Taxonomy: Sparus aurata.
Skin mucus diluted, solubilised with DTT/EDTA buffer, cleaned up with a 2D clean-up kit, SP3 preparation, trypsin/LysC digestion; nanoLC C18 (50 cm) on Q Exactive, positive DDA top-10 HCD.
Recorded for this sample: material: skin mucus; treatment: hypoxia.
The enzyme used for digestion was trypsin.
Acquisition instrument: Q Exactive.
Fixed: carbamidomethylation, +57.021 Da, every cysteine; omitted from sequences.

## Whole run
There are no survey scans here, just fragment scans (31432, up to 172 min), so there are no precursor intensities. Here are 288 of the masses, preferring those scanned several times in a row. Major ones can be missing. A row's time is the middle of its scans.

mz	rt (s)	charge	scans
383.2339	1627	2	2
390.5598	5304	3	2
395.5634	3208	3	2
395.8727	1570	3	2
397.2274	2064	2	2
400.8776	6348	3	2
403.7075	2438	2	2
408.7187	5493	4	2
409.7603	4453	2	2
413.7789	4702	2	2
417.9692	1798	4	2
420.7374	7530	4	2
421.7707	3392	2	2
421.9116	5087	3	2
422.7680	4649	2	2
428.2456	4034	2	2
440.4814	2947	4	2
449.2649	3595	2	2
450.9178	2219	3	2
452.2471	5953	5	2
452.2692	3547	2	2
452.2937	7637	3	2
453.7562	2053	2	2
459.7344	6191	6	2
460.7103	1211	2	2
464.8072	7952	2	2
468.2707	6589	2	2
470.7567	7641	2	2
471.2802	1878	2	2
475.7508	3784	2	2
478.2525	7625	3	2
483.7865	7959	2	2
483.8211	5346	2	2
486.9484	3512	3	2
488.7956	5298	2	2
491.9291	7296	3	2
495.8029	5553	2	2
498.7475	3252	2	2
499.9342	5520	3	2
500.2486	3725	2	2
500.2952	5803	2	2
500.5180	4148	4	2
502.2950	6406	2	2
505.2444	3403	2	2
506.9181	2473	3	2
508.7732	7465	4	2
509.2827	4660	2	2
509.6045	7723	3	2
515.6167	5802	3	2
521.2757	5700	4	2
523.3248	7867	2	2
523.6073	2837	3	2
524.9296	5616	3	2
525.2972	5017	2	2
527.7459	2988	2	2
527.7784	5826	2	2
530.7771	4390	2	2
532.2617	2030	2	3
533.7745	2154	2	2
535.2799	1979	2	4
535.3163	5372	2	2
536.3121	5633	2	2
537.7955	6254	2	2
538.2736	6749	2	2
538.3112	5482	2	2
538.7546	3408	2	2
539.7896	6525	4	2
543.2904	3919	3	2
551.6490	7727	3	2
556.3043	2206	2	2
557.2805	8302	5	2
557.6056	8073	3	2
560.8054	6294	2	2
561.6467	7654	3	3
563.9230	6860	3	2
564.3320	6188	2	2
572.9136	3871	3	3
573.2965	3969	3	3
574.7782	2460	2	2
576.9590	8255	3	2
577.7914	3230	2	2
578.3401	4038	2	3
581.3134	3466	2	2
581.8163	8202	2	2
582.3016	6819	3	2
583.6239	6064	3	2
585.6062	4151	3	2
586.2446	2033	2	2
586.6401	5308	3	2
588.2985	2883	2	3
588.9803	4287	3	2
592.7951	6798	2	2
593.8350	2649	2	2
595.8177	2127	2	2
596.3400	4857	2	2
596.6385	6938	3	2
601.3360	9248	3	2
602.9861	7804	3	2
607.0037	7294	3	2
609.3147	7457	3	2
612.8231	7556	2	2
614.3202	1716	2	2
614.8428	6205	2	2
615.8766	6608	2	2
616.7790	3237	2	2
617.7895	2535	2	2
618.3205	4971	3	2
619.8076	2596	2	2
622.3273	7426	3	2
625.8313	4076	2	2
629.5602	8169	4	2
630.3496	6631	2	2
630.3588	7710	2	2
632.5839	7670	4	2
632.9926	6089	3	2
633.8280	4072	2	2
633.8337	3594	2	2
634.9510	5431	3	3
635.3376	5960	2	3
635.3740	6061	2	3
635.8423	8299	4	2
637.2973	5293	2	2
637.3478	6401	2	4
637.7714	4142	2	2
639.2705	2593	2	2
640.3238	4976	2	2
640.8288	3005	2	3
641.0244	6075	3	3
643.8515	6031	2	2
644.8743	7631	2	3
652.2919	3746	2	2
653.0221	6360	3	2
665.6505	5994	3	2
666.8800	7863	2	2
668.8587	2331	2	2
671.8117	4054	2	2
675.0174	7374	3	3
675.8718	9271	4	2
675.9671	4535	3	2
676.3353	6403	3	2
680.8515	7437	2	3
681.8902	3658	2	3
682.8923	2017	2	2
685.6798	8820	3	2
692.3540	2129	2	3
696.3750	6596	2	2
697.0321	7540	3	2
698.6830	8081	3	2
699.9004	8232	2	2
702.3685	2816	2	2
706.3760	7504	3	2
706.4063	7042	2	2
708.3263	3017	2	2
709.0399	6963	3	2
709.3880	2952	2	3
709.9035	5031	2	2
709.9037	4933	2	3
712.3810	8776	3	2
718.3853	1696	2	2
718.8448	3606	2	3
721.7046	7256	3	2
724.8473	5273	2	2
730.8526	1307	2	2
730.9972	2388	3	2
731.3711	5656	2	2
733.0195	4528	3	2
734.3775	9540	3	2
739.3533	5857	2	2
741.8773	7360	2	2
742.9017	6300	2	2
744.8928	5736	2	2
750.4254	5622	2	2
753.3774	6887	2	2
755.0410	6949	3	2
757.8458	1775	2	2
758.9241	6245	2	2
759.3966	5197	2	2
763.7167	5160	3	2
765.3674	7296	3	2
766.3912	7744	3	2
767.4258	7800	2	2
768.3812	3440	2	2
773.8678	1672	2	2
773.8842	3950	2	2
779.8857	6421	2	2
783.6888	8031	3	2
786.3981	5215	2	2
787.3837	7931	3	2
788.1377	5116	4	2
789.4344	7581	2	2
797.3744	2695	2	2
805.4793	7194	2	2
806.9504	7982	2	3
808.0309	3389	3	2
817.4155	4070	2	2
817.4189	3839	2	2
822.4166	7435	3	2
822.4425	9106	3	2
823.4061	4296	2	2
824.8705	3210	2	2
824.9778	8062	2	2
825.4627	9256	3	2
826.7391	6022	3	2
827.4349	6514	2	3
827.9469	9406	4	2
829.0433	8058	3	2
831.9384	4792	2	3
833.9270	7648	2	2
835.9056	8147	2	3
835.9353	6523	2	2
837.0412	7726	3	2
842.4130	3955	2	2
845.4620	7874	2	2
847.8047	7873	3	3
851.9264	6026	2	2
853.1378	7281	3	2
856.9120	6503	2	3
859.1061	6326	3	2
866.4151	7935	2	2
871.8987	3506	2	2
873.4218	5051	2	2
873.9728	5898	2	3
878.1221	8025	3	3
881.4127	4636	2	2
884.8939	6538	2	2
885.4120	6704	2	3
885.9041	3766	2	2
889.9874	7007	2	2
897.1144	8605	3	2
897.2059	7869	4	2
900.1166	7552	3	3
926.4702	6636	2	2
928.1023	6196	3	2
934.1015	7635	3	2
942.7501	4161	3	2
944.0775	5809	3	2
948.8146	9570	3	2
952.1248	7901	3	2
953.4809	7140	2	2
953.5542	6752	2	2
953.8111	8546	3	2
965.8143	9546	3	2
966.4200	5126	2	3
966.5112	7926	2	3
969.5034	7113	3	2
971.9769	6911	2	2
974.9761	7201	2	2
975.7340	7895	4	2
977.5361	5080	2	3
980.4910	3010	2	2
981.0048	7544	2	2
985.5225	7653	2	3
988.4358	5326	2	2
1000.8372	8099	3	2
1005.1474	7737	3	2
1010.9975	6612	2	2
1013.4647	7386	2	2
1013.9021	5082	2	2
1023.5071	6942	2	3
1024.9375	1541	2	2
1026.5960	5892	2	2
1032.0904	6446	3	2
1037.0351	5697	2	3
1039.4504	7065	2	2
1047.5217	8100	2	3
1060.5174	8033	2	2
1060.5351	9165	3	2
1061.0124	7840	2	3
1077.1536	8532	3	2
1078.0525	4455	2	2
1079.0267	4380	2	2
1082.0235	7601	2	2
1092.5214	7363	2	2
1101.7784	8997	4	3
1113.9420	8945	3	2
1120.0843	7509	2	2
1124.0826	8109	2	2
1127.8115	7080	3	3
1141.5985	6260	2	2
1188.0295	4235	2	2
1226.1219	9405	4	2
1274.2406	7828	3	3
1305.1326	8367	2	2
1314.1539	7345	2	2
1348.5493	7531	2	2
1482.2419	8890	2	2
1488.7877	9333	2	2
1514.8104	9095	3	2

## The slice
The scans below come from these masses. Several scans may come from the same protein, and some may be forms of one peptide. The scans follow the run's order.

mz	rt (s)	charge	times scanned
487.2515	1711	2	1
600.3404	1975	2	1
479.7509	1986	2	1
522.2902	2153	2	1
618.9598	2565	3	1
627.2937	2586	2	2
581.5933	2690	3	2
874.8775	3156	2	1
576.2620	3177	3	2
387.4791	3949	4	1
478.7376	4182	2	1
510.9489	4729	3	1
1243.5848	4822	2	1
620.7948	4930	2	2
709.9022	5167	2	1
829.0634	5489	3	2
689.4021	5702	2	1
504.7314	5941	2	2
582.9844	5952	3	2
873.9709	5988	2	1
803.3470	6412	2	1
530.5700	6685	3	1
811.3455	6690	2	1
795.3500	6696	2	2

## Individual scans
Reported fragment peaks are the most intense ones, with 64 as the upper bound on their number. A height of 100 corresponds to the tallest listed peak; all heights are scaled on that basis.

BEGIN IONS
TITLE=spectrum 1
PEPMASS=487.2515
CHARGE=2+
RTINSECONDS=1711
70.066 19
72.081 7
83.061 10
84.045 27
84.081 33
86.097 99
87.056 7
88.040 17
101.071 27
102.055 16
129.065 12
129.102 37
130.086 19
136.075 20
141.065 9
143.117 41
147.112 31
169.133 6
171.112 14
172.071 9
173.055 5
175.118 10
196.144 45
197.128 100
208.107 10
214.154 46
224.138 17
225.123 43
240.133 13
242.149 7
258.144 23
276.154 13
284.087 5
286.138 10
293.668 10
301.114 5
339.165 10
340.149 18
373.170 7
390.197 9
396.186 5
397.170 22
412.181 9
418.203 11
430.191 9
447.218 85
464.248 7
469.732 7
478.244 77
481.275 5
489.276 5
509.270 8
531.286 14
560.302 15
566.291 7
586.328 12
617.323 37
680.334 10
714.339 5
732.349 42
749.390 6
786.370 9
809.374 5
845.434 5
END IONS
Likeliest peptide: QLDGLGNEK
Match confidence: 99%
Alternatives: nothing close
Annotation: Imm-E-H2O 84.045; Imm-K-NH3 84.081; Imm-L/I 86.097; Imm-N 87.056; Imm-D 88.040; a1 101.071; Imm-E 102.055; y1-H2O 129.102; y1-NH3 130.086; int. GL-CO 143.117; y1 147.112; int. GL 171.112; int. GN 172.071; int. DG 173.055; a2 214.154; b2-H2O 224.138; b2-NH3 225.123; b2 242.149; y2-H2O 258.144; y2 276.154; int. LDG 286.138; int. GNE 301.114; b3-H2O 339.165; b3-NH3 340.149; y3-NH3 373.170; y3 390.197; b4-H2O 396.186; b4-NH3 397.170; y4-NH3 430.191; y4 447.218; precursor-H2O(2+) 478.244; b5-H2O 509.270; y5 560.302; b6-H2O 566.291; y6 617.323; b7-H2O 680.334; y7-H2O 714.339; y7 732.349; b8-H2O 809.374; y8 845.434

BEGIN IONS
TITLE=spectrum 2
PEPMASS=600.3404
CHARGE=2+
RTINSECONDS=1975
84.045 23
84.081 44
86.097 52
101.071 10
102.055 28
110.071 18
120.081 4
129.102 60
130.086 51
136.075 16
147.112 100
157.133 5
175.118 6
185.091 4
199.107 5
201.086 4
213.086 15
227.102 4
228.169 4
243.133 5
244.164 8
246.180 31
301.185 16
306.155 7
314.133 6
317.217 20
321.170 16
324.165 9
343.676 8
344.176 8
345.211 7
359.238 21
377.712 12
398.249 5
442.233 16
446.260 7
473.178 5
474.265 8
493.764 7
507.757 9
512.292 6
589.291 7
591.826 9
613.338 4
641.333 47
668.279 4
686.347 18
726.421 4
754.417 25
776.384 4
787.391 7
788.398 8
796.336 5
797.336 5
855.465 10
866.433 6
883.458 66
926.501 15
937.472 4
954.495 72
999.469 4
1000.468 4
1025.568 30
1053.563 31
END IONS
Likeliest peptide: RLQNEIEAVK
Match confidence: 99%
Alternatives: nothing close
Annotation: Imm-E-H2O 84.045; Imm-K-NH3 84.081; Imm-L/I 86.097; Imm-Q 101.071; Imm-E 102.055; y1-H2O 129.102; y1-NH3 130.086; y1 147.112; int. EA 201.086; y2-H2O 228.169; int. EI 243.133; y2 246.180; y3 317.217; b5(2+) 321.170; b6(2+) 377.712; b3 398.249; b7(2+) 442.233; y4 446.260; b4 512.292; precursor-NH3(2+) 591.826; a5 613.338; b5 641.333; a6 726.421; b6 754.417; a7 855.465; b7-NH3 866.433; b7 883.458; a8 926.501; b8-NH3 937.472; b8 954.495; a9 1025.568; b9 1053.563

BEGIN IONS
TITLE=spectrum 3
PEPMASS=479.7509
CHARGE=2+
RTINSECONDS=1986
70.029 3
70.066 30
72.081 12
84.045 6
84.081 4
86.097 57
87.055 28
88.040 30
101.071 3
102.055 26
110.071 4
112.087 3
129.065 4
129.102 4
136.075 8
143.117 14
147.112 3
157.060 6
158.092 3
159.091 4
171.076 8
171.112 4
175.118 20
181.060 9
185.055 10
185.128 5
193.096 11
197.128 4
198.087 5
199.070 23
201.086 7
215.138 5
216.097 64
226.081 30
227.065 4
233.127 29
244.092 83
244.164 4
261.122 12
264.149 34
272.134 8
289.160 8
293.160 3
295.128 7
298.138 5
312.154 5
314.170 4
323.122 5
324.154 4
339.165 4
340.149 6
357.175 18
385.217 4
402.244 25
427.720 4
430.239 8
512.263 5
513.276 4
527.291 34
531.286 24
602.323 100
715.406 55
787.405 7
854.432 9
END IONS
Likeliest peptide: NEIAELNR
Match confidence: 99%
Alternatives: nothing close
Annotation: Imm-E-H2O 84.045; Imm-L/I 86.097; a1 87.055; Imm-E 102.055; Imm-R-NH3 112.087; y1-NH3 158.092; y1 175.118; int. IA 185.128; int. AE 201.086; a2 216.097; b2-H2O 226.081; b2-NH3 227.065; b2 244.092; y2-NH3 272.134; y2 289.160; int. EIA 314.170; b3-H2O 339.165; b3-NH3 340.149; b3 357.175; y3-NH3 385.217; y3 402.244; y4-H2O 513.276; y4 531.286; y5 602.323; y6 715.406

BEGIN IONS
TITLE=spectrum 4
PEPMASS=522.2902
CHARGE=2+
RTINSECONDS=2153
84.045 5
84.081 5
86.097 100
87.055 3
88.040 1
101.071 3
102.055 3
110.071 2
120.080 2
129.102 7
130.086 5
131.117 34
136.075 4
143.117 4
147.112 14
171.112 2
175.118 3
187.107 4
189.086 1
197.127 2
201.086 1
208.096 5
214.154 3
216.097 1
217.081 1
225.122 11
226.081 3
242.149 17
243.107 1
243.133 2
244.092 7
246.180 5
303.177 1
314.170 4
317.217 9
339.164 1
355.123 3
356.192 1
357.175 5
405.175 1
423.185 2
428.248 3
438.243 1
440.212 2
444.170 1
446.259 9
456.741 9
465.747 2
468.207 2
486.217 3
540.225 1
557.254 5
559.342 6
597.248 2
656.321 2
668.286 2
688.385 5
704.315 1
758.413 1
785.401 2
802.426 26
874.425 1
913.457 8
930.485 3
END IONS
Compared with scan 2, the neutral mass is about 156.10 Da lighter. Shared peaks include scan 2's y1, y2, y3 and y4. Moved by the same mass: that scan's b3 to 242.149 (b2 here), b4 to 356.192 (b3 here).
Likeliest peptide: LQNEIEAVK
Match confidence: 99%
Alternatives: nothing close
Annotation: Imm-E-H2O 84.045; Imm-K-NH3 84.081; Imm-L/I 86.097; Imm-N 87.055; Imm-Q 101.071; Imm-E 102.055; y1-H2O 129.102; y1-NH3 130.086; int. AV-CO 143.117; y1 147.112; int. AV 171.112; int. EA 201.086; a2 214.154; int. NE-CO 216.097; b2-NH3 225.122; int. NE-H2O 226.081; b2 242.149; int. QN 243.107; int. EI 243.133; int. NE 244.092; y2 246.180; int. IEA 314.170; y3 317.217; b3-NH3 339.164; b3 356.192; int. NEI 357.175; y4-H2O 428.248; y4 446.259; y8-H2O(2+) 456.741; y8(2+) 465.747; b4-NH3 468.207; int. NEIE 486.217; y5 559.342; y6 688.385; y7-NH3 785.401; y7 802.426; y8-NH3 913.457; y8 930.485

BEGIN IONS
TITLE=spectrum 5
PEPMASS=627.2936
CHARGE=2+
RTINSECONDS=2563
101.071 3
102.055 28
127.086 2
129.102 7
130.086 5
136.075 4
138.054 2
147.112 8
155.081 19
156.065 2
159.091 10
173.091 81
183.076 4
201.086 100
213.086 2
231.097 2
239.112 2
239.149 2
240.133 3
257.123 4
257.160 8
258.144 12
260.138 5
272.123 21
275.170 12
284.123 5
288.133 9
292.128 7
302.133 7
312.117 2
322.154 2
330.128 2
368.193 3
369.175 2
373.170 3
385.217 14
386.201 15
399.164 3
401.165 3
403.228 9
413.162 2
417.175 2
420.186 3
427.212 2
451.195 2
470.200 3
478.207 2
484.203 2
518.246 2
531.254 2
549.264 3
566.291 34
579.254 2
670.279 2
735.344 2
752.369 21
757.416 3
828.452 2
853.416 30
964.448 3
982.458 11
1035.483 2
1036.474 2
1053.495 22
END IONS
Likeliest peptide: AEAETWYQQK
Match confidence: 99%
Alternatives: nothing close
Annotation: Imm-Q 101.071; Imm-E 102.055; y1-H2O 129.102; y1-NH3 130.086; Imm-Y 136.075; y1 147.112; Imm-W 159.091; a2 173.091; b2-H2O 183.076; b2 201.086; int. ET-H2O 213.086; int. ET 231.097; int. QQ 257.123; y2-H2O 257.160; y2-NH3 258.144; int. TW-CO 260.138; b3 272.123; y2 275.170; int. AET-H2O 284.123; int. TW 288.133; int. YQ 292.128; int. AET 302.133; int. EAE-H2O 312.117; int. EAE 330.128; a4 373.170; y3-H2O 385.217; y3-NH3 386.201; int. ETW-H2O 399.164; b4 401.165; y3 403.228; int. ETW 417.175; int. YQQ 420.186; y6(2+) 427.212; int. TWY 451.195; int. WYQ 478.207; b5-H2O 484.203; y8-H2O(2+) 518.246; y4-NH3 549.264; y4 566.291; int. TWYQ 579.254; b6-H2O 670.279; y5-NH3 735.344; y5 752.369; y6 853.416; y7-H2O 964.448; y7 982.458; y8-H2O 1035.483; y8-NH3 1036.474; y8 1053.495

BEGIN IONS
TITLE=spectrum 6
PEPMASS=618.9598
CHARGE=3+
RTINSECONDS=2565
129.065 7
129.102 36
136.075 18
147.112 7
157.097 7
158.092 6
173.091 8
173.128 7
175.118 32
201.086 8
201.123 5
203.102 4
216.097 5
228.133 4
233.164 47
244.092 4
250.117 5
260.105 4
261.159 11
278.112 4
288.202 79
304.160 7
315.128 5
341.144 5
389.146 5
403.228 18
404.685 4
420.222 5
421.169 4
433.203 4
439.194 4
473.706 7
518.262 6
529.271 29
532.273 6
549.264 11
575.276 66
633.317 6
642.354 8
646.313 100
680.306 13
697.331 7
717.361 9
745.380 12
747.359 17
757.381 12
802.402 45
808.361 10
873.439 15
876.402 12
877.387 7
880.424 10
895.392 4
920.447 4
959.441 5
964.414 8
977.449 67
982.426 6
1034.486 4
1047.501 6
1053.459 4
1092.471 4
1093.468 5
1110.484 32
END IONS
Likeliest peptide: KYQEMQSSAGVAGDDLR
Match confidence: 99%
Alternatives: nothing close
Annotation: int. AG 129.065; int. GV-CO 129.102; Imm-Y 136.075; int. GV 157.097; y1-NH3 158.092; y1 175.118; int. QS 216.097; int. AGV 228.133; int. AGD 244.092; int. MQ 260.105; y2 288.202; int. QEM 389.146; y3 403.228; b6(2+) 404.685; b3 420.222; int. YQE 421.169; b7-H2O(2+) 439.194; b4 549.264; y5 575.276; y6 646.313; b5 680.306; y7 745.380; y8 802.402; b6 808.361; y9 873.439; b7-H2O 877.387; b7 895.392; b8-H2O 964.414; b8 982.426; y11 1047.501; b9 1053.459; b10-H2O 1092.471; b10-H2O 13C 1093.468; b10 1110.484

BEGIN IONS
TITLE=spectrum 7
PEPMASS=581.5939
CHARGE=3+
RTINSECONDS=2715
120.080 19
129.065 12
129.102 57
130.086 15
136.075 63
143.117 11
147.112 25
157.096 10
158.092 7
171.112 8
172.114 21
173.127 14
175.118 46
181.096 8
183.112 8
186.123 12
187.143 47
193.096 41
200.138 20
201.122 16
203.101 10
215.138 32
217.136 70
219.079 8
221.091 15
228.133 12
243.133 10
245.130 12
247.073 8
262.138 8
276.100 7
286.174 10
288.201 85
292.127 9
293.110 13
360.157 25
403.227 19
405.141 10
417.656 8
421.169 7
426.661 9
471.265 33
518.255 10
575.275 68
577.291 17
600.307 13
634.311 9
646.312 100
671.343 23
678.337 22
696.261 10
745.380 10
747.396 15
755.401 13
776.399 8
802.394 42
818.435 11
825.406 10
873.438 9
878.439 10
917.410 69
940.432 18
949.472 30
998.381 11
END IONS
Compared with scan 6, this peptide measures about 112.10 Da lighter. Recurring here: that scan's y1, y2, y3, y5, y6, y7, y8 and y9. Moved by the same mass: that scan's b6 to 696.261 (b5 here), b10 to 998.381 (b9 here).
Likeliest peptide: YQEM[Oxidation]QSSAGVAGDDLR
Match confidence: 99%
Alternatives: nothing close
Annotation: Imm-Y 136.075; y1-NH3 158.092; y1 175.118; int. AGV 228.133; y2 288.201; b2 292.127; y3 403.227; int. QEM[Oxidation] 405.141; b3 421.169; y4 518.255; y5 575.275; y6 646.312; b5 696.261; y7 745.380; y8 802.394; y9 873.438; b9 998.381
Further peaks fit a co-eluting peptide: TLAMLQNSSAK [z=2] - y1 147.112; b2 215.138; b3 286.174; y6 634.311; y7 747.396; y8 878.439; y9 949.472

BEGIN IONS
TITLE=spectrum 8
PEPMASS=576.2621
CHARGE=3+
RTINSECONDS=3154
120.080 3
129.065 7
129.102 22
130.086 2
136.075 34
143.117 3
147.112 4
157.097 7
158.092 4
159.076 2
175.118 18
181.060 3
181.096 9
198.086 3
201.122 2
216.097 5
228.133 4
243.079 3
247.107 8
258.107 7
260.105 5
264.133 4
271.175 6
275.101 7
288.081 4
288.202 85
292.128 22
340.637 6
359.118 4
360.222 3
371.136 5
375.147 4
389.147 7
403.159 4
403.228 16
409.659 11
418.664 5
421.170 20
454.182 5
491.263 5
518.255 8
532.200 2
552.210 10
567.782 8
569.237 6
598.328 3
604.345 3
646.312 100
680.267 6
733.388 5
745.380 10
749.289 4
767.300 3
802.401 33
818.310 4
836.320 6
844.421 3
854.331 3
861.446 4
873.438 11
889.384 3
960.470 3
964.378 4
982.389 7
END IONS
Against scan 7, the neutral mass is about 16.00 Da lighter. The peaks in common include that scan's y1, y2, y3, y4, y6, y7, y8 and y9. Shifted by that mass: scan 7's b5 to 680.267, b9 to 982.389.
Likeliest peptide: YQEMQSSAGVAGDDLR
Match confidence: 99%
Alternatives: nothing close
Annotation: int. AG 129.065; int. GV-CO 129.102; Imm-Y 136.075; int. GV 157.097; y1-NH3 158.092; int. SA 159.076; y1 175.118; int. QS-H2O 198.086; int. QS 216.097; int. AGV 228.133; int. QE 258.107; int. MQ 260.105; a2 264.133; y2-NH3 271.175; b2-NH3 275.101; int. GDD 288.081; y2 288.202; b2 292.128; int. AGDD 359.118; int. QEM-H2O 371.136; int. QEM 389.147; b3-H2O 403.159; y3 403.228; b3 421.170; y4 518.255; b4 552.210; y6 646.312; b5 680.267; y7 745.380; b6-H2O 749.289; b6 767.300; y8 802.401; b7-H2O 836.320; b7 854.331; y9 873.438; y10 960.470; b9-H2O 964.378; b9 982.389

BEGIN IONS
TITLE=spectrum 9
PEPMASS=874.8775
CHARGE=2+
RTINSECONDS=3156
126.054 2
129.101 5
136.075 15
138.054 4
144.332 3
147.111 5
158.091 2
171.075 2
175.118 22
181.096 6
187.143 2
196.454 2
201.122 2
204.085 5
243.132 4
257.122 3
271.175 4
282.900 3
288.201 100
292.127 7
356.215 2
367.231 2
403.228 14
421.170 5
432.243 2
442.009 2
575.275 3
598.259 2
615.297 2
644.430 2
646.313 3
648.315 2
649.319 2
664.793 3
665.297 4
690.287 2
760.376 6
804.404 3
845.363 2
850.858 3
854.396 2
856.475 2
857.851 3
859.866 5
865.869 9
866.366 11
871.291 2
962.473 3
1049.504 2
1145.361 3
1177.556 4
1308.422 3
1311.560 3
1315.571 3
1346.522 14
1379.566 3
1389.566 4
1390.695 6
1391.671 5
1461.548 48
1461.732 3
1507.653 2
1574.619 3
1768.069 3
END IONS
Likeliest peptide: unassigned

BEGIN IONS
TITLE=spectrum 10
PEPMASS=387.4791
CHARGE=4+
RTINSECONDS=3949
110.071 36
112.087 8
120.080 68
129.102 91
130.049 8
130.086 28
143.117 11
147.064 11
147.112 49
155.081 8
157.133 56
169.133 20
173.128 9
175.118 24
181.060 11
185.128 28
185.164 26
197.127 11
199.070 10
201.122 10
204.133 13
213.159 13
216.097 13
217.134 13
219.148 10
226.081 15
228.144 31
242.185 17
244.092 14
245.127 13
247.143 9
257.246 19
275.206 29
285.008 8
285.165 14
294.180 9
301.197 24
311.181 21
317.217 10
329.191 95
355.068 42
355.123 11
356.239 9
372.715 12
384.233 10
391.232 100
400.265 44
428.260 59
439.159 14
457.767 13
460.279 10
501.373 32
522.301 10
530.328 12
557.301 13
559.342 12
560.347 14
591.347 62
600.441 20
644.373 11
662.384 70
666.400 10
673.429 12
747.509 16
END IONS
Likeliest peptide: RATVENEFVLLKK
Match confidence: 99%
Alternatives: nothing close
Annotation: Imm-R-NH3 112.087; Imm-F 120.080; y1-H2O 129.102; y1-NH3 130.086; y1 147.112; b2 228.144; y2 275.206; a3 301.197; b3-H2O 311.181; b3 329.191; a4 400.265; b4 428.260; y4 501.373; b5 557.301; y5 600.441; y6 747.509

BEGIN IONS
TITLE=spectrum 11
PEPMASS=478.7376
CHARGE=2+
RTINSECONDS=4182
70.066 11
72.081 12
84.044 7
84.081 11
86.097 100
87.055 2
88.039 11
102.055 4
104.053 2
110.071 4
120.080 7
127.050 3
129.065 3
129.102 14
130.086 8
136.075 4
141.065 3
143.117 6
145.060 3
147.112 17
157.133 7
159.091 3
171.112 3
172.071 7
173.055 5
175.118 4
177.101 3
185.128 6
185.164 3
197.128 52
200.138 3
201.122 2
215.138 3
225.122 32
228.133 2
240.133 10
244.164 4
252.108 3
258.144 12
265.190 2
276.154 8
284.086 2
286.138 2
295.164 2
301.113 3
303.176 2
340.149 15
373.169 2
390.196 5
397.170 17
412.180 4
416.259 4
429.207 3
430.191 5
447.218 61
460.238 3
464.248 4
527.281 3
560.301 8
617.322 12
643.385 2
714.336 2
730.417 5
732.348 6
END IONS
Compared with scan 1, the neutral mass is about 17.03 Da lighter. Shared peaks include scan 1's y1, y2, y3, y4, y5, y6 and y7. Moved by the same mass: scan 1's b2 to 225.122.
Likeliest peptide: [Gln->pyro-Glu]-QLDGLGNEK
Match confidence: 99%
Alternatives: nothing close
Annotation: a1 84.044; Imm-K-NH3 84.081; Imm-L/I 86.097; Imm-N 87.055; Imm-D 88.039; Imm-E 102.055; y1-H2O 129.102; y1-NH3 130.086; int. GL-CO 143.117; int. DG-CO 145.060; y1 147.112; int. GL 171.112; int. GN 172.071; int. DG 173.055; a2 197.128; b2 225.122; int. GLG 228.133; y2-H2O 258.144; y2 276.154; int. LDG 286.138; int. GNE 301.113; b3 340.149; y3-NH3 373.169; y3 390.196; b4 397.170; y4-H2O 429.207; y4-NH3 430.191; y4 447.218; y5 560.301; y6 617.322; y7-H2O 714.336; y7 732.348

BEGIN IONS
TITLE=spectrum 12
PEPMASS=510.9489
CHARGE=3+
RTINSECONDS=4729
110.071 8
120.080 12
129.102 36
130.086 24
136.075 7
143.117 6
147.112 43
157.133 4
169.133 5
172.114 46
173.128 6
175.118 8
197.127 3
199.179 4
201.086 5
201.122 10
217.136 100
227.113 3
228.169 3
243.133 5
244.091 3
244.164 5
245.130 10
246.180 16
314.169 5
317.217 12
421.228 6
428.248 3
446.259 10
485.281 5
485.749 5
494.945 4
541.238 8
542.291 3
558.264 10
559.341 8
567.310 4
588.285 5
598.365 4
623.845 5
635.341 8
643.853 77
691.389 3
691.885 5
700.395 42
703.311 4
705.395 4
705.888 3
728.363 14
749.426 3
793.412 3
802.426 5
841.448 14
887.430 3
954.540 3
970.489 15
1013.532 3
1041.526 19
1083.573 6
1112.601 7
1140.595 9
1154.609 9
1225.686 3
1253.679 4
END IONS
Compared with scan 2, this peptide measures about 331.16 Da heavier. The peaks in common include that scan's y1, y2, y3 and y4.
Likeliest peptide: MISRLQNEIEAVK
Match confidence: 99%
Alternatives: nothing close
Annotation: y1-H2O 129.102; y1-NH3 130.086; y1 147.112; int. IS-CO 173.128; int. EA 201.086; int. IS 201.122; a2 217.136; y2-H2O 228.169; int. EI 243.133; int. NE 244.091; b2 245.130; y2 246.180; int. IEA 314.169; y3 317.217; y4-H2O 428.248; y4 446.259; int. SRLQ 485.281; y5 559.341; y11-NH3(2+) 635.341; y11(2+) 643.853; y12-H2O(2+) 691.389; y12-NH3(2+) 691.885; y12(2+) 700.395; y7 802.426

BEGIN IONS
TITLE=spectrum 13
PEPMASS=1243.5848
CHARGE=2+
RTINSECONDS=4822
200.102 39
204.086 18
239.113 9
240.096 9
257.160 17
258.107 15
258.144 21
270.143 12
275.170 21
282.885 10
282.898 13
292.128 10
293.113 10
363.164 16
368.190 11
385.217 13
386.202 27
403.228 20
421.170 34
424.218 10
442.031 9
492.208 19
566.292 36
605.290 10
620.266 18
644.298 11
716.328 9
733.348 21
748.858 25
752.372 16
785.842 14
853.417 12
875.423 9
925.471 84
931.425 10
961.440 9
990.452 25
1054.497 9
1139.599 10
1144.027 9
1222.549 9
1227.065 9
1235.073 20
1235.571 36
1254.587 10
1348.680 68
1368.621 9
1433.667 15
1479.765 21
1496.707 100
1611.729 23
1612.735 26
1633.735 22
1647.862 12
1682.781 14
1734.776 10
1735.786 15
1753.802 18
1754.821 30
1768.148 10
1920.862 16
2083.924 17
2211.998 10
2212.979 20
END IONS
Compared with scan 5, the neutral mass is about 1232.58 Da heavier. The peaks in common include scan 5's y2, y3, y4, y5 and y6. Moved by the same mass: that scan's b2 to 1433.667 (b13 here), b4 to 1633.735 (b15 here).
Likeliest peptide: AQYEQIAAN[Deamidated]SRAEAETWYQQK
Match confidence: 99%
Alternatives: nothing close
Annotation: b2 200.102; int. EQ-H2O 240.096; y2-H2O 257.160; int. EQ 258.107; y2-NH3 258.144; y2 275.170; int. QY 292.128; int. YE 293.113; b3 363.164; y3-H2O 385.217; y3-NH3 386.202; y3 403.228; int. QYE 421.170; b4 492.208; y4 566.292; b5 620.266; b12-NH3(2+) 644.298; b6-NH3 716.328; b6 733.348; y12(2+) 748.858; y5 752.372; y6 853.417; b8 875.423; b9 990.452; y19(2+) 1144.027; precursor-NH3(2+) 1235.073; y10-H2O 1235.571; b13 1433.667; y12 1496.707; y13 1611.729; y13 13C 1612.735; b15 1633.735; y14 1682.781; b16 1734.776; y15-H2O 1735.786; y15 1753.802; b17 1920.862; b18 2083.924; b19 2211.998

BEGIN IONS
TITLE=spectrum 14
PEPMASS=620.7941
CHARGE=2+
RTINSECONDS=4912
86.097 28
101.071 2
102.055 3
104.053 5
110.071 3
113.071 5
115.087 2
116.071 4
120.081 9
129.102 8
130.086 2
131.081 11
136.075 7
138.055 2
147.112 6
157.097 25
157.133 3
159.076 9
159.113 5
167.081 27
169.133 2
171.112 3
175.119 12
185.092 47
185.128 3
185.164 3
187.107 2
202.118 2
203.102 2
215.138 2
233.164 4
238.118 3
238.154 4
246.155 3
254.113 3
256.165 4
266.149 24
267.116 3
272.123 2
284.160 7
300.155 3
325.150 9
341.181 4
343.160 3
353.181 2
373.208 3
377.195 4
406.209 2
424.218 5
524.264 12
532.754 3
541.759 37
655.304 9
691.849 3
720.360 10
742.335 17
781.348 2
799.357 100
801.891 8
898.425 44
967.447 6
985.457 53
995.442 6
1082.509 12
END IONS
Likeliest peptide: ASPSVGSMFMAR
Match confidence: 99%
Alternatives: nothing close
Annotation: Imm-M 104.053; Imm-F 120.081; int. VG-CO 129.102; a2 131.081; int. VG 157.097; b2 159.076; int. SV-CO 159.113; int. SP-H2O 167.081; y1 175.119; int. SP 185.092; int. SV 187.107; b3-H2O 238.118; y2 246.155; int. SPS-H2O 254.113; int. PSV-H2O 266.149; int. SPS 272.123; int. PSV 284.160; b4-H2O 325.150; int. PSVG 341.181; b4 343.160; y3 377.195; b5-H2O 424.218; y4 524.264; y10-H2O(2+) 532.754; y10(2+) 541.759; y5 655.304; y6 742.335; y7-H2O 781.348; y7 799.357; y8 898.425; y9-H2O 967.447; y9 985.457; y10 1082.509

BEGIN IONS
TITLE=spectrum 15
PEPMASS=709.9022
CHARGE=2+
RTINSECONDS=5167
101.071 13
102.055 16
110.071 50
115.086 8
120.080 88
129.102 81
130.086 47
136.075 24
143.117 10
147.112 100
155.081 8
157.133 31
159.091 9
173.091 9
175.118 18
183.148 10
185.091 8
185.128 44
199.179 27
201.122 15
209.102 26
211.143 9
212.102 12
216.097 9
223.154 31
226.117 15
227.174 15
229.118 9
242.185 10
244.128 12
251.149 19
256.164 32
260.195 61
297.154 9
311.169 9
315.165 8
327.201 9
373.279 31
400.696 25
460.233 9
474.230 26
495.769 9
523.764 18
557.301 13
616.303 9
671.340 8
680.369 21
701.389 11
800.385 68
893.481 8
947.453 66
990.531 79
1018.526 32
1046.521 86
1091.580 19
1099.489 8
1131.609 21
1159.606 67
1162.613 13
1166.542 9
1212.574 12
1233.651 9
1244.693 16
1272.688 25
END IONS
Compared with scan 10, this peptide measures about 128.10 Da lighter. Shared peaks include that scan's b5 and y1. Moved by the same mass: that scan's y4 to 373.279 (y3 here).
Likeliest peptide: RATVENEFVLLK
Match confidence: 99%
Alternatives: nothing close
Annotation: Imm-E 102.055; Imm-F 120.080; y1-H2O 129.102; y1-NH3 130.086; y1 147.112; int. AT-H2O 155.081; int. AT 173.091; int. LL-CO 199.179; int. TV 201.122; int. LL 227.174; int. VE 229.118; y2-H2O 242.185; y2 260.195; y3 373.279; b7(2+) 400.696; b8(2+) 474.230; b9(2+) 523.764; b5 557.301; b6 671.340; precursor-NH3(2+) 701.389; b7 800.385; b8 947.453; a9 1018.526; b9 1046.521; a10 1131.609; b10 1159.606; y11-H2O 1244.693; b11 1272.688

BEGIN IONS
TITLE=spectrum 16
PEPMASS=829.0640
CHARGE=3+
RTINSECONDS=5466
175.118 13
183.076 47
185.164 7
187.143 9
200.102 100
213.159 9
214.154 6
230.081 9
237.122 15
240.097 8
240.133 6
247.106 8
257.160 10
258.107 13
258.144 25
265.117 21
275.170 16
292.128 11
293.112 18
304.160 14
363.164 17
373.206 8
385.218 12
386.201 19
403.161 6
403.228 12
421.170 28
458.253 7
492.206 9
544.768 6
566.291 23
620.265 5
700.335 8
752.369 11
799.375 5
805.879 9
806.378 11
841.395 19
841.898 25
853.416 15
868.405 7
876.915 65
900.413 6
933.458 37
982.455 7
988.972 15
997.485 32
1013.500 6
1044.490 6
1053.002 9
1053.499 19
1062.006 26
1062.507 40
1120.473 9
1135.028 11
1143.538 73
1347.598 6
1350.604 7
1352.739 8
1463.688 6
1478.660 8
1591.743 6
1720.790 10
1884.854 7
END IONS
Compared with scan 13, this peptide measures about 0.98 Da lighter. Shared peaks include that scan's b3, b4, b5, y2, y3, y4, y5 and y6. Shifted by that mass, divided by the ion's charge: that scan's y19(2+) to 1143.538.
Likeliest peptide: AQYEQIAANSRAEAETWYQQK
Match confidence: 99%
Alternatives: nothing close
Annotation: b2-NH3 183.076; b2 200.102; int. EQ-H2O 240.097; y2-H2O 257.160; int. EQ 258.107; y2-NH3 258.144; int. YE-CO 265.117; y2 275.170; int. QY 292.128; int. YE 293.112; b3 363.164; y3-H2O 385.218; y3-NH3 386.201; int. QYE-H2O 403.161; y3 403.228; int. QYE 421.170; b4 492.206; y4 566.291; b5 620.265; y5 752.369; y13(2+) 805.879; y13(2+) 13C 806.378; y14(2+) 841.395; y14(2+) 13C 841.898; y6 853.416; y15-NH3(2+) 868.405; y15(2+) 876.915; y16(2+) 933.458; y7 982.455; y17-NH3(2+) 988.972; y17(2+) 997.485; y18-H2O(2+) 1053.002; y8 1053.499; y18(2+) 1062.006; y18(2+) 13C 1062.507; y19-NH3(2+) 1135.028; y19(2+) 1143.538

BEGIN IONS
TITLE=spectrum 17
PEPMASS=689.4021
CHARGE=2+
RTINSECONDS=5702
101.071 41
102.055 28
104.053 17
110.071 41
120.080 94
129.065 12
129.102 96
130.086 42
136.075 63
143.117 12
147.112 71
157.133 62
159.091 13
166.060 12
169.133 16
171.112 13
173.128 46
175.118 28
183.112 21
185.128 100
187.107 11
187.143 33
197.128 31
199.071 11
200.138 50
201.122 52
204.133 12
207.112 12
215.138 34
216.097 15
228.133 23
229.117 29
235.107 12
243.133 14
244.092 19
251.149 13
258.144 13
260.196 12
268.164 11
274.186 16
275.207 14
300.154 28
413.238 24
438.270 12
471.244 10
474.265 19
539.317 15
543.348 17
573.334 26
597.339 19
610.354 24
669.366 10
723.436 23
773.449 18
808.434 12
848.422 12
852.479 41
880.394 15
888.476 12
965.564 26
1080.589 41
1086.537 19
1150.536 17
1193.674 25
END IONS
Likeliest peptide: LALDIEIATYKK
Match confidence: 99%
Alternatives: nothing close
Annotation: Imm-E 102.055; y1-H2O 129.102; y1-NH3 130.086; Imm-Y 136.075; y1 147.112; a2 157.133; b2 185.128; y2 275.207; int. ALD 300.154; b4 413.238; y3 438.270; int. LDIE 471.244; y4 539.317; y10(2+) 597.339; y5 610.354; y6 723.436; y7 852.479; y8 965.564; y9 1080.589; y10 1193.674

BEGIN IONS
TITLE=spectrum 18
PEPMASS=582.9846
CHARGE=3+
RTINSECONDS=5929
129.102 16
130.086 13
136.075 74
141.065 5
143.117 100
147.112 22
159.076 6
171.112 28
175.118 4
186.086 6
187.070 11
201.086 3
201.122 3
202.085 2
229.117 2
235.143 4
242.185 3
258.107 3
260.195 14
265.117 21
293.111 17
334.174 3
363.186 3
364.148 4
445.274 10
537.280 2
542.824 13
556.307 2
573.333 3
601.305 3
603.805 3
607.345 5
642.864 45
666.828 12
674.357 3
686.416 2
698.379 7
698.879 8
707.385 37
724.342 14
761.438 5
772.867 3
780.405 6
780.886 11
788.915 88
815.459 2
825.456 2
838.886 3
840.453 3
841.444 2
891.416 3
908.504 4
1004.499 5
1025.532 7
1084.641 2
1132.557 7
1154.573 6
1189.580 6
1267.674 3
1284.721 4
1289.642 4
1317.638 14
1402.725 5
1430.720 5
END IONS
Likeliest peptide: AVYEAELRELQGQIK
Match confidence: 99%
Alternatives: nothing close
Annotation: y1-H2O 129.102; y1-NH3 130.086; Imm-Y 136.075; a2 143.117; y1 147.112; b2 171.112; int. QG 186.086; int. EA 201.086; y2-H2O 242.185; y2 260.195; int. YE-CO 265.117; int. YE 293.111; b3 334.174; int. YEA 364.148; y4 445.274; y9(2+) 542.824; y5-NH3 556.307; y5 573.333; y10(2+) 607.345; y11(2+) 642.864; y6 686.416; y12-H2O(2+) 698.379; y12-H2O(2+) 13C 698.879; y12(2+) 707.385; y13-NH3(2+) 780.405; y13(2+) 788.915; y7 815.459; y9 1084.641; y11 1284.721

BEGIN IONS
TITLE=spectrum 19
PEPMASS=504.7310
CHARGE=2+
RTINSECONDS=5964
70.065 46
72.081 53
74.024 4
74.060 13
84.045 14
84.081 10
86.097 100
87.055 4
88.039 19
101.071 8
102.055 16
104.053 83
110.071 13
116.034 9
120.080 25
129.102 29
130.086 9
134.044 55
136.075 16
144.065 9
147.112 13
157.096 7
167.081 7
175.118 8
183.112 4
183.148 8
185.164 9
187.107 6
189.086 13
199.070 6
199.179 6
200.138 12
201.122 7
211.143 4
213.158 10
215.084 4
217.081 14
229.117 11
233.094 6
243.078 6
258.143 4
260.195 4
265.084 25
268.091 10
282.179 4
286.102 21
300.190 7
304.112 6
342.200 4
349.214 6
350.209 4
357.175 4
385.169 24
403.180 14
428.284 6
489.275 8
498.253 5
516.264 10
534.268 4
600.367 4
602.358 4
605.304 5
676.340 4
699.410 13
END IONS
Likeliest peptide: DTSVIVEMD
Match confidence: 99%
Alternatives: nothing close
Annotation: Imm-V 72.081; Imm-T 74.060; Imm-E-H2O 84.045; Imm-L/I 86.097; a1 88.039; Imm-E 102.055; Imm-M 104.053; y1-H2O 116.034; y1 134.044; int. VI-CO 185.164; int. SV 187.107; a2 189.086; b2-H2O 199.070; int. VE-CO 201.122; int. VI 213.158; b2 217.081; int. VE 229.117; y2 265.084; int. SVI-H2O 282.179; b3-H2O 286.102; int. SVI 300.190; b3 304.112; int. IVE 342.200; b4-H2O 385.169; b4 403.180; b5-H2O 498.253; b5 516.264

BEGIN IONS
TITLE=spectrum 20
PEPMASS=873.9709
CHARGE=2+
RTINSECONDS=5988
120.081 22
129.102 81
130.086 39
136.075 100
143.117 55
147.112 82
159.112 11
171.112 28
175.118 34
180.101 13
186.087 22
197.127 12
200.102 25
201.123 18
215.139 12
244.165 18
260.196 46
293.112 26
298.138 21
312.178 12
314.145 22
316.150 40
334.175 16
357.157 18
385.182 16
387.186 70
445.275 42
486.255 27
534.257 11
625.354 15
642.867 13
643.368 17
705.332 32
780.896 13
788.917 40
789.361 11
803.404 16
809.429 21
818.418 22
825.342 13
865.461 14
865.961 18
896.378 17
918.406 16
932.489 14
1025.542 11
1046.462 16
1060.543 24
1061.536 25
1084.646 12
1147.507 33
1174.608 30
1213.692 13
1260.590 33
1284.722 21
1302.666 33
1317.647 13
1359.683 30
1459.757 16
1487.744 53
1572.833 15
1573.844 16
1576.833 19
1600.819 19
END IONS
Same neutral mass as scan 18, at another charge. Shared peaks include scan 18's b3, y1, y2, y4, y9, y11, y11(2+) and y13(2+).
Likeliest peptide: AVYEAELRELQGQIK
Match confidence: 99%
Alternatives: nothing close
Annotation: y1-H2O 129.102; y1-NH3 130.086; Imm-Y 136.075; a2 143.117; y1 147.112; b2 171.112; int. QG 186.087; y2 260.196; int. YE 293.112; int. QGQ 314.145; b3 334.175; y4 445.275; b5 534.257; y11(2+) 642.867; y11(2+) 13C 643.368; y13(2+) 788.917; precursor-NH3(2+) 865.461; precursor-NH3(2+) 13C 865.961; b8 932.489; y9 1084.646; b10 1174.608; y10 1213.692; y11 1284.722; b11 1302.666; b12 1359.683; a13 1459.757; b13 1487.744; a14 1572.833; a14 13C 1573.844; y13 1576.833; b14 1600.819

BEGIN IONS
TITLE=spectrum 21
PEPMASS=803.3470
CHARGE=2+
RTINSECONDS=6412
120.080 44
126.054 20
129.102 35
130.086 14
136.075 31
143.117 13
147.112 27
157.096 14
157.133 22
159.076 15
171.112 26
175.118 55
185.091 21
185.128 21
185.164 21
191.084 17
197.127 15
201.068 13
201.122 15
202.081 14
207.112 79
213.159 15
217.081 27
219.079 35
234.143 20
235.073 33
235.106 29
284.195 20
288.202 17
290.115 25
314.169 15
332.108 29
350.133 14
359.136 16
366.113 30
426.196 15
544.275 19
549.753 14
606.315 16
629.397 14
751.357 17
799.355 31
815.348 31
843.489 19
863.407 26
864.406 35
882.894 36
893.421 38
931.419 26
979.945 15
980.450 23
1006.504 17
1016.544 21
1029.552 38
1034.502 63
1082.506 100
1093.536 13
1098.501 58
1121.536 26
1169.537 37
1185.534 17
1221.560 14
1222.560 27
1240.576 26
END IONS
Against scan 14, the neutral mass is about 365.11 Da heavier. The peaks in common include scan 14's y1, y7 and y10.
Likeliest peptide: MSM[Oxidation]ASPSVGSMFMAR
Match confidence: 50%
Alternatives: MSMASPSVGSM[Oxidation]FMAR - 15%; MSMASPSVGSMFM[Oxidation]AR - 15%; M[Oxidation]SMASPSVGSMFMAR - 10%
The peaks do not settle the modification site.
Annotation, assuming the first: Imm-F 120.080; y1 175.118; a2 191.084; b2-H2O 201.068; b2 219.079; b3 366.113; y7 799.355; y10 1082.506; y11 1169.537; y12-H2O 1222.560; y12 1240.576

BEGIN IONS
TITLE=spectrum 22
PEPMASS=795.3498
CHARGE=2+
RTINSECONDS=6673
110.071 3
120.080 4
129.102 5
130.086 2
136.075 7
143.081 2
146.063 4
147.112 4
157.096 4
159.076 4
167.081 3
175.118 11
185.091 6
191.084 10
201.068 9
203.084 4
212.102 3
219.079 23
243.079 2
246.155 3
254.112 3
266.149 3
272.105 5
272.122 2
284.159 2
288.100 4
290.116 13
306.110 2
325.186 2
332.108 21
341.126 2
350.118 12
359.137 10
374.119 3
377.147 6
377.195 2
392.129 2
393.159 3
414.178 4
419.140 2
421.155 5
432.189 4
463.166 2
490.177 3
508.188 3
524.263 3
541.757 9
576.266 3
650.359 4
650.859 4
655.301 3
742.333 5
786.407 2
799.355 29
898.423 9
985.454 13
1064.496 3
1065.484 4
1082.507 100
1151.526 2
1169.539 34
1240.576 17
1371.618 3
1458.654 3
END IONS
Relative to scan 14, the neutral mass is about 349.11 Da heavier. The peaks in common include that scan's y4, y5, y6, y7, y8, y9, y10 and y10(2+). Shifted by that mass: scan 14's b2 to 508.188 (b5 here).
Likeliest peptide: MSMASPSVGSMFMAR
Match confidence: 99%
Alternatives: nothing close
Annotation: Imm-F 120.080; int. VG-CO 129.102; int. VG 157.096; int. AS 159.076; int. SP-H2O 167.081; y1 175.118; int. SP 185.091; a2 191.084; b2-H2O 201.068; int. MA 203.084; b2 219.079; y2 246.155; int. SPS-H2O 254.112; int. PSV-H2O 266.149; int. SMA-H2O 272.105; int. SPS 272.122; int. PSV 284.159; int. SMA 290.116; b3-H2O 332.108; b3 350.118; int. SMAS 377.147; y3 377.195; a4 393.159; b4 421.155; b5-H2O 490.177; b5 508.188; y4 524.263; y10(2+) 541.757; y11-H2O(2+) 576.266; y5 655.301; y6 742.333; y7 799.355; y8 898.423; y9 985.454; y10-H2O 1064.496; y10-NH3 1065.484; y10 1082.507; y11-H2O 1151.526; y11 1169.539; y12 1240.576; y13 1371.618; y14 1458.654

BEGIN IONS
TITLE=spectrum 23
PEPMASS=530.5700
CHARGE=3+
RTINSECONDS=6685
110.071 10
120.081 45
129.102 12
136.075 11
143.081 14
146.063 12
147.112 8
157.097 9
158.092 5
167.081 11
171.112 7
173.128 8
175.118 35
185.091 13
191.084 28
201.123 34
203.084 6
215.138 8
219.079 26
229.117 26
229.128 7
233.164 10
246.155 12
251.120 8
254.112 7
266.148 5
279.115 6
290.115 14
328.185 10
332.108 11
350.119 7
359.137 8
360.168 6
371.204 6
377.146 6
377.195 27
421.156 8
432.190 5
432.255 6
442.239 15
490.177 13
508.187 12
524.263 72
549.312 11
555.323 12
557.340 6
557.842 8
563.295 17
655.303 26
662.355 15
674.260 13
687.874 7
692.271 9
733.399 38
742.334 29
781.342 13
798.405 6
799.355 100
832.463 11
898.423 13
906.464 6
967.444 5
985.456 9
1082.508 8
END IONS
Same neutral mass as scan 22, in a different charge state and at about the same time. Shared peaks include that scan's y3, y4, y5, y6, y7, y8, y9 and y10.
Likeliest peptide: MSMASPSVGSMFMAR
Match confidence: 99%
Alternatives: nothing close
Annotation: Imm-F 120.081; int. VG-CO 129.102; int. VG 157.097; y1-NH3 158.092; int. SP-H2O 167.081; y1 175.118; int. SP 185.091; a2 191.084; int. MA 203.084; b2 219.079; y2-NH3 229.128; y2 246.155; int. MF-CO 251.120; int. MF 279.115; int. SMA 290.115; b3-H2O 332.108; b3 350.119; y3-NH3 360.168; int. SMAS 377.146; y3 377.195; b4 421.156; b5-H2O 490.177; b5 508.187; y4 524.263; y5 655.303; b7-H2O 674.260; b7 692.271; y6 742.334; y7-H2O 781.342; y7 799.355; y8 898.423; y9-H2O 967.444; y9 985.456; y10 1082.508

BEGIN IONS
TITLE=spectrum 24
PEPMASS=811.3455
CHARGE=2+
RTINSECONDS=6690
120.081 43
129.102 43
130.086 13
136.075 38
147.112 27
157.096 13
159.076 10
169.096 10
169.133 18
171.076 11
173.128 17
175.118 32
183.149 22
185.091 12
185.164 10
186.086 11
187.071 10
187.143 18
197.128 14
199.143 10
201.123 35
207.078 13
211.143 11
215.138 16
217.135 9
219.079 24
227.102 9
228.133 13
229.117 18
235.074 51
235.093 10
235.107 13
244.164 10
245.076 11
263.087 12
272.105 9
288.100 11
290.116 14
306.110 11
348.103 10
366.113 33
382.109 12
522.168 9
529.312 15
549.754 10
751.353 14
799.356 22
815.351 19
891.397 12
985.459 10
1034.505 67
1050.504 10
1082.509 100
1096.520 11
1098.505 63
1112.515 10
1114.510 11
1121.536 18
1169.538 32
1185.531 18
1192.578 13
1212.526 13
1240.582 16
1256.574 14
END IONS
Likeliest peptide: M[Oxidation]SMASPSVGSM[Oxidation]FMAR
Match confidence: 20%
Alternatives: M[Oxidation]SMASPSVGSMFM[Oxidation]AR - 20%; MSM[Oxidation]ASPSVGSM[Oxidation]FMAR - 20%; MSM[Oxidation]ASPSVGSMFM[Oxidation]AR - 20%
The peaks do not settle the modification site.
Annotation, assuming the first: Imm-F 120.081; b2-CH4SO 171.076; y1 175.118; a2 207.078; b2 235.074; int. SMA-H2O 272.105; int. SMA 290.116; b3-H2O 348.103; b3 366.113; y10(2+) 549.754; y7-CH4SO 751.353; y7 815.351; y10-CH4SO 1034.505; y10 1098.505; y11-CH4SO 1121.536; y11 1185.531; y12-CH4SO 1192.578; y12 1256.574

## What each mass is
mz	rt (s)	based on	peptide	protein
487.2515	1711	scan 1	QLDGLGNEK	Keratin 5 (A0A671UA90) (or a close relative)
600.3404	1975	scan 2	RLQNEIEAVK	Keratin 5 (A0A671UA90) (or a close relative)
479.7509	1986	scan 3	NEIAELNR	Keratin 5 (A0A671UA90) (or a close relative)
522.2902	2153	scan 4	LQNEIEAVK	Keratin 5 (A0A671UA90) (or a close relative)
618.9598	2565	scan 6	KYQEMQSSAGVAGDDLR	Keratin 5 (A0A671UA90) (or a close relative)
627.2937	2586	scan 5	AEAETWYQQK	Keratin 5 (A0A671UA90) (or a close relative)
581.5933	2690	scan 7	YQEM[Oxidation]QSSAGVAGDDLR	Keratin 5 (A0A671UA90) (or a close relative)
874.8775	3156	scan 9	unassigned	-
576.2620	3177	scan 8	YQEMQSSAGVAGDDLR	Keratin 5 (A0A671UA90) (or a close relative)
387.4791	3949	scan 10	RATVENEFVLLKK	Keratin 5 (A0A671UA90) (or a close relative)
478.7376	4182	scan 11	[Gln->pyro-Glu]-QLDGLGNEK	Keratin 5 (A0A671UA90) (or a close relative)
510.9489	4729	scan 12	MISRLQNEIEAVK	Keratin 5 (A0A671UA90) (or a close relative)
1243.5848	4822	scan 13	AQYEQIAAN[Deamidated]SRAEAETWYQQK	Keratin 5 (A0A671UA90) (or a close relative)
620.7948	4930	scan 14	ASPSVGSMFMAR	Keratin 5 (A0A671UA90) (or a close relative)
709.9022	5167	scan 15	RATVENEFVLLK	Keratin 5 (A0A671UA90) (or a close relative)
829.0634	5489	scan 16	AQYEQIAANSRAEAETWYQQK	Keratin 5 (A0A671UA90) (or a close relative)
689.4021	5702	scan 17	LALDIEIATYKK	Keratin 5 (A0A671UA90) (or a close relative)
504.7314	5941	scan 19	DTSVIVEMD	Keratin 5 (A0A671UA90) (or a close relative)
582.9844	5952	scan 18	AVYEAELRELQGQIK	Keratin 5 (A0A671UA90) (or a close relative)
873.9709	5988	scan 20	AVYEAELRELQGQIK	Keratin 5 (A0A671UA90) (or a close relative)
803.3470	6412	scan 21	MSM[Oxidation]ASPSVGSMFMAR (site uncertain)	Keratin 5 (A0A671UA90) (or a close relative)
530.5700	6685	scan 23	MSMASPSVGSMFMAR	Keratin 5 (A0A671UA90) (or a close relative)
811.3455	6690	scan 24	M[Oxidation]SMASPSVGSM[Oxidation]FMAR (site uncertain)	Keratin 5 (A0A671UA90) (or a close relative)
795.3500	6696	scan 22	MSMASPSVGSMFMAR	Keratin 5 (A0A671UA90) (or a close relative)

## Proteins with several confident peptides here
- Scans 1, 2, 3, 4, 5, 6, 7, 8, 10, 11, 12, 13, 14, 15, 16, 17, 18, 19, 20, 21, 22, 23 and 24: 16 peptides of Keratin 5 (LOC115584555, A0A671UA90). These scans cover residues 58-72, 217-225, 253-265, 293-316, 332-368, 372-392 and 449-460 of its 561 residues.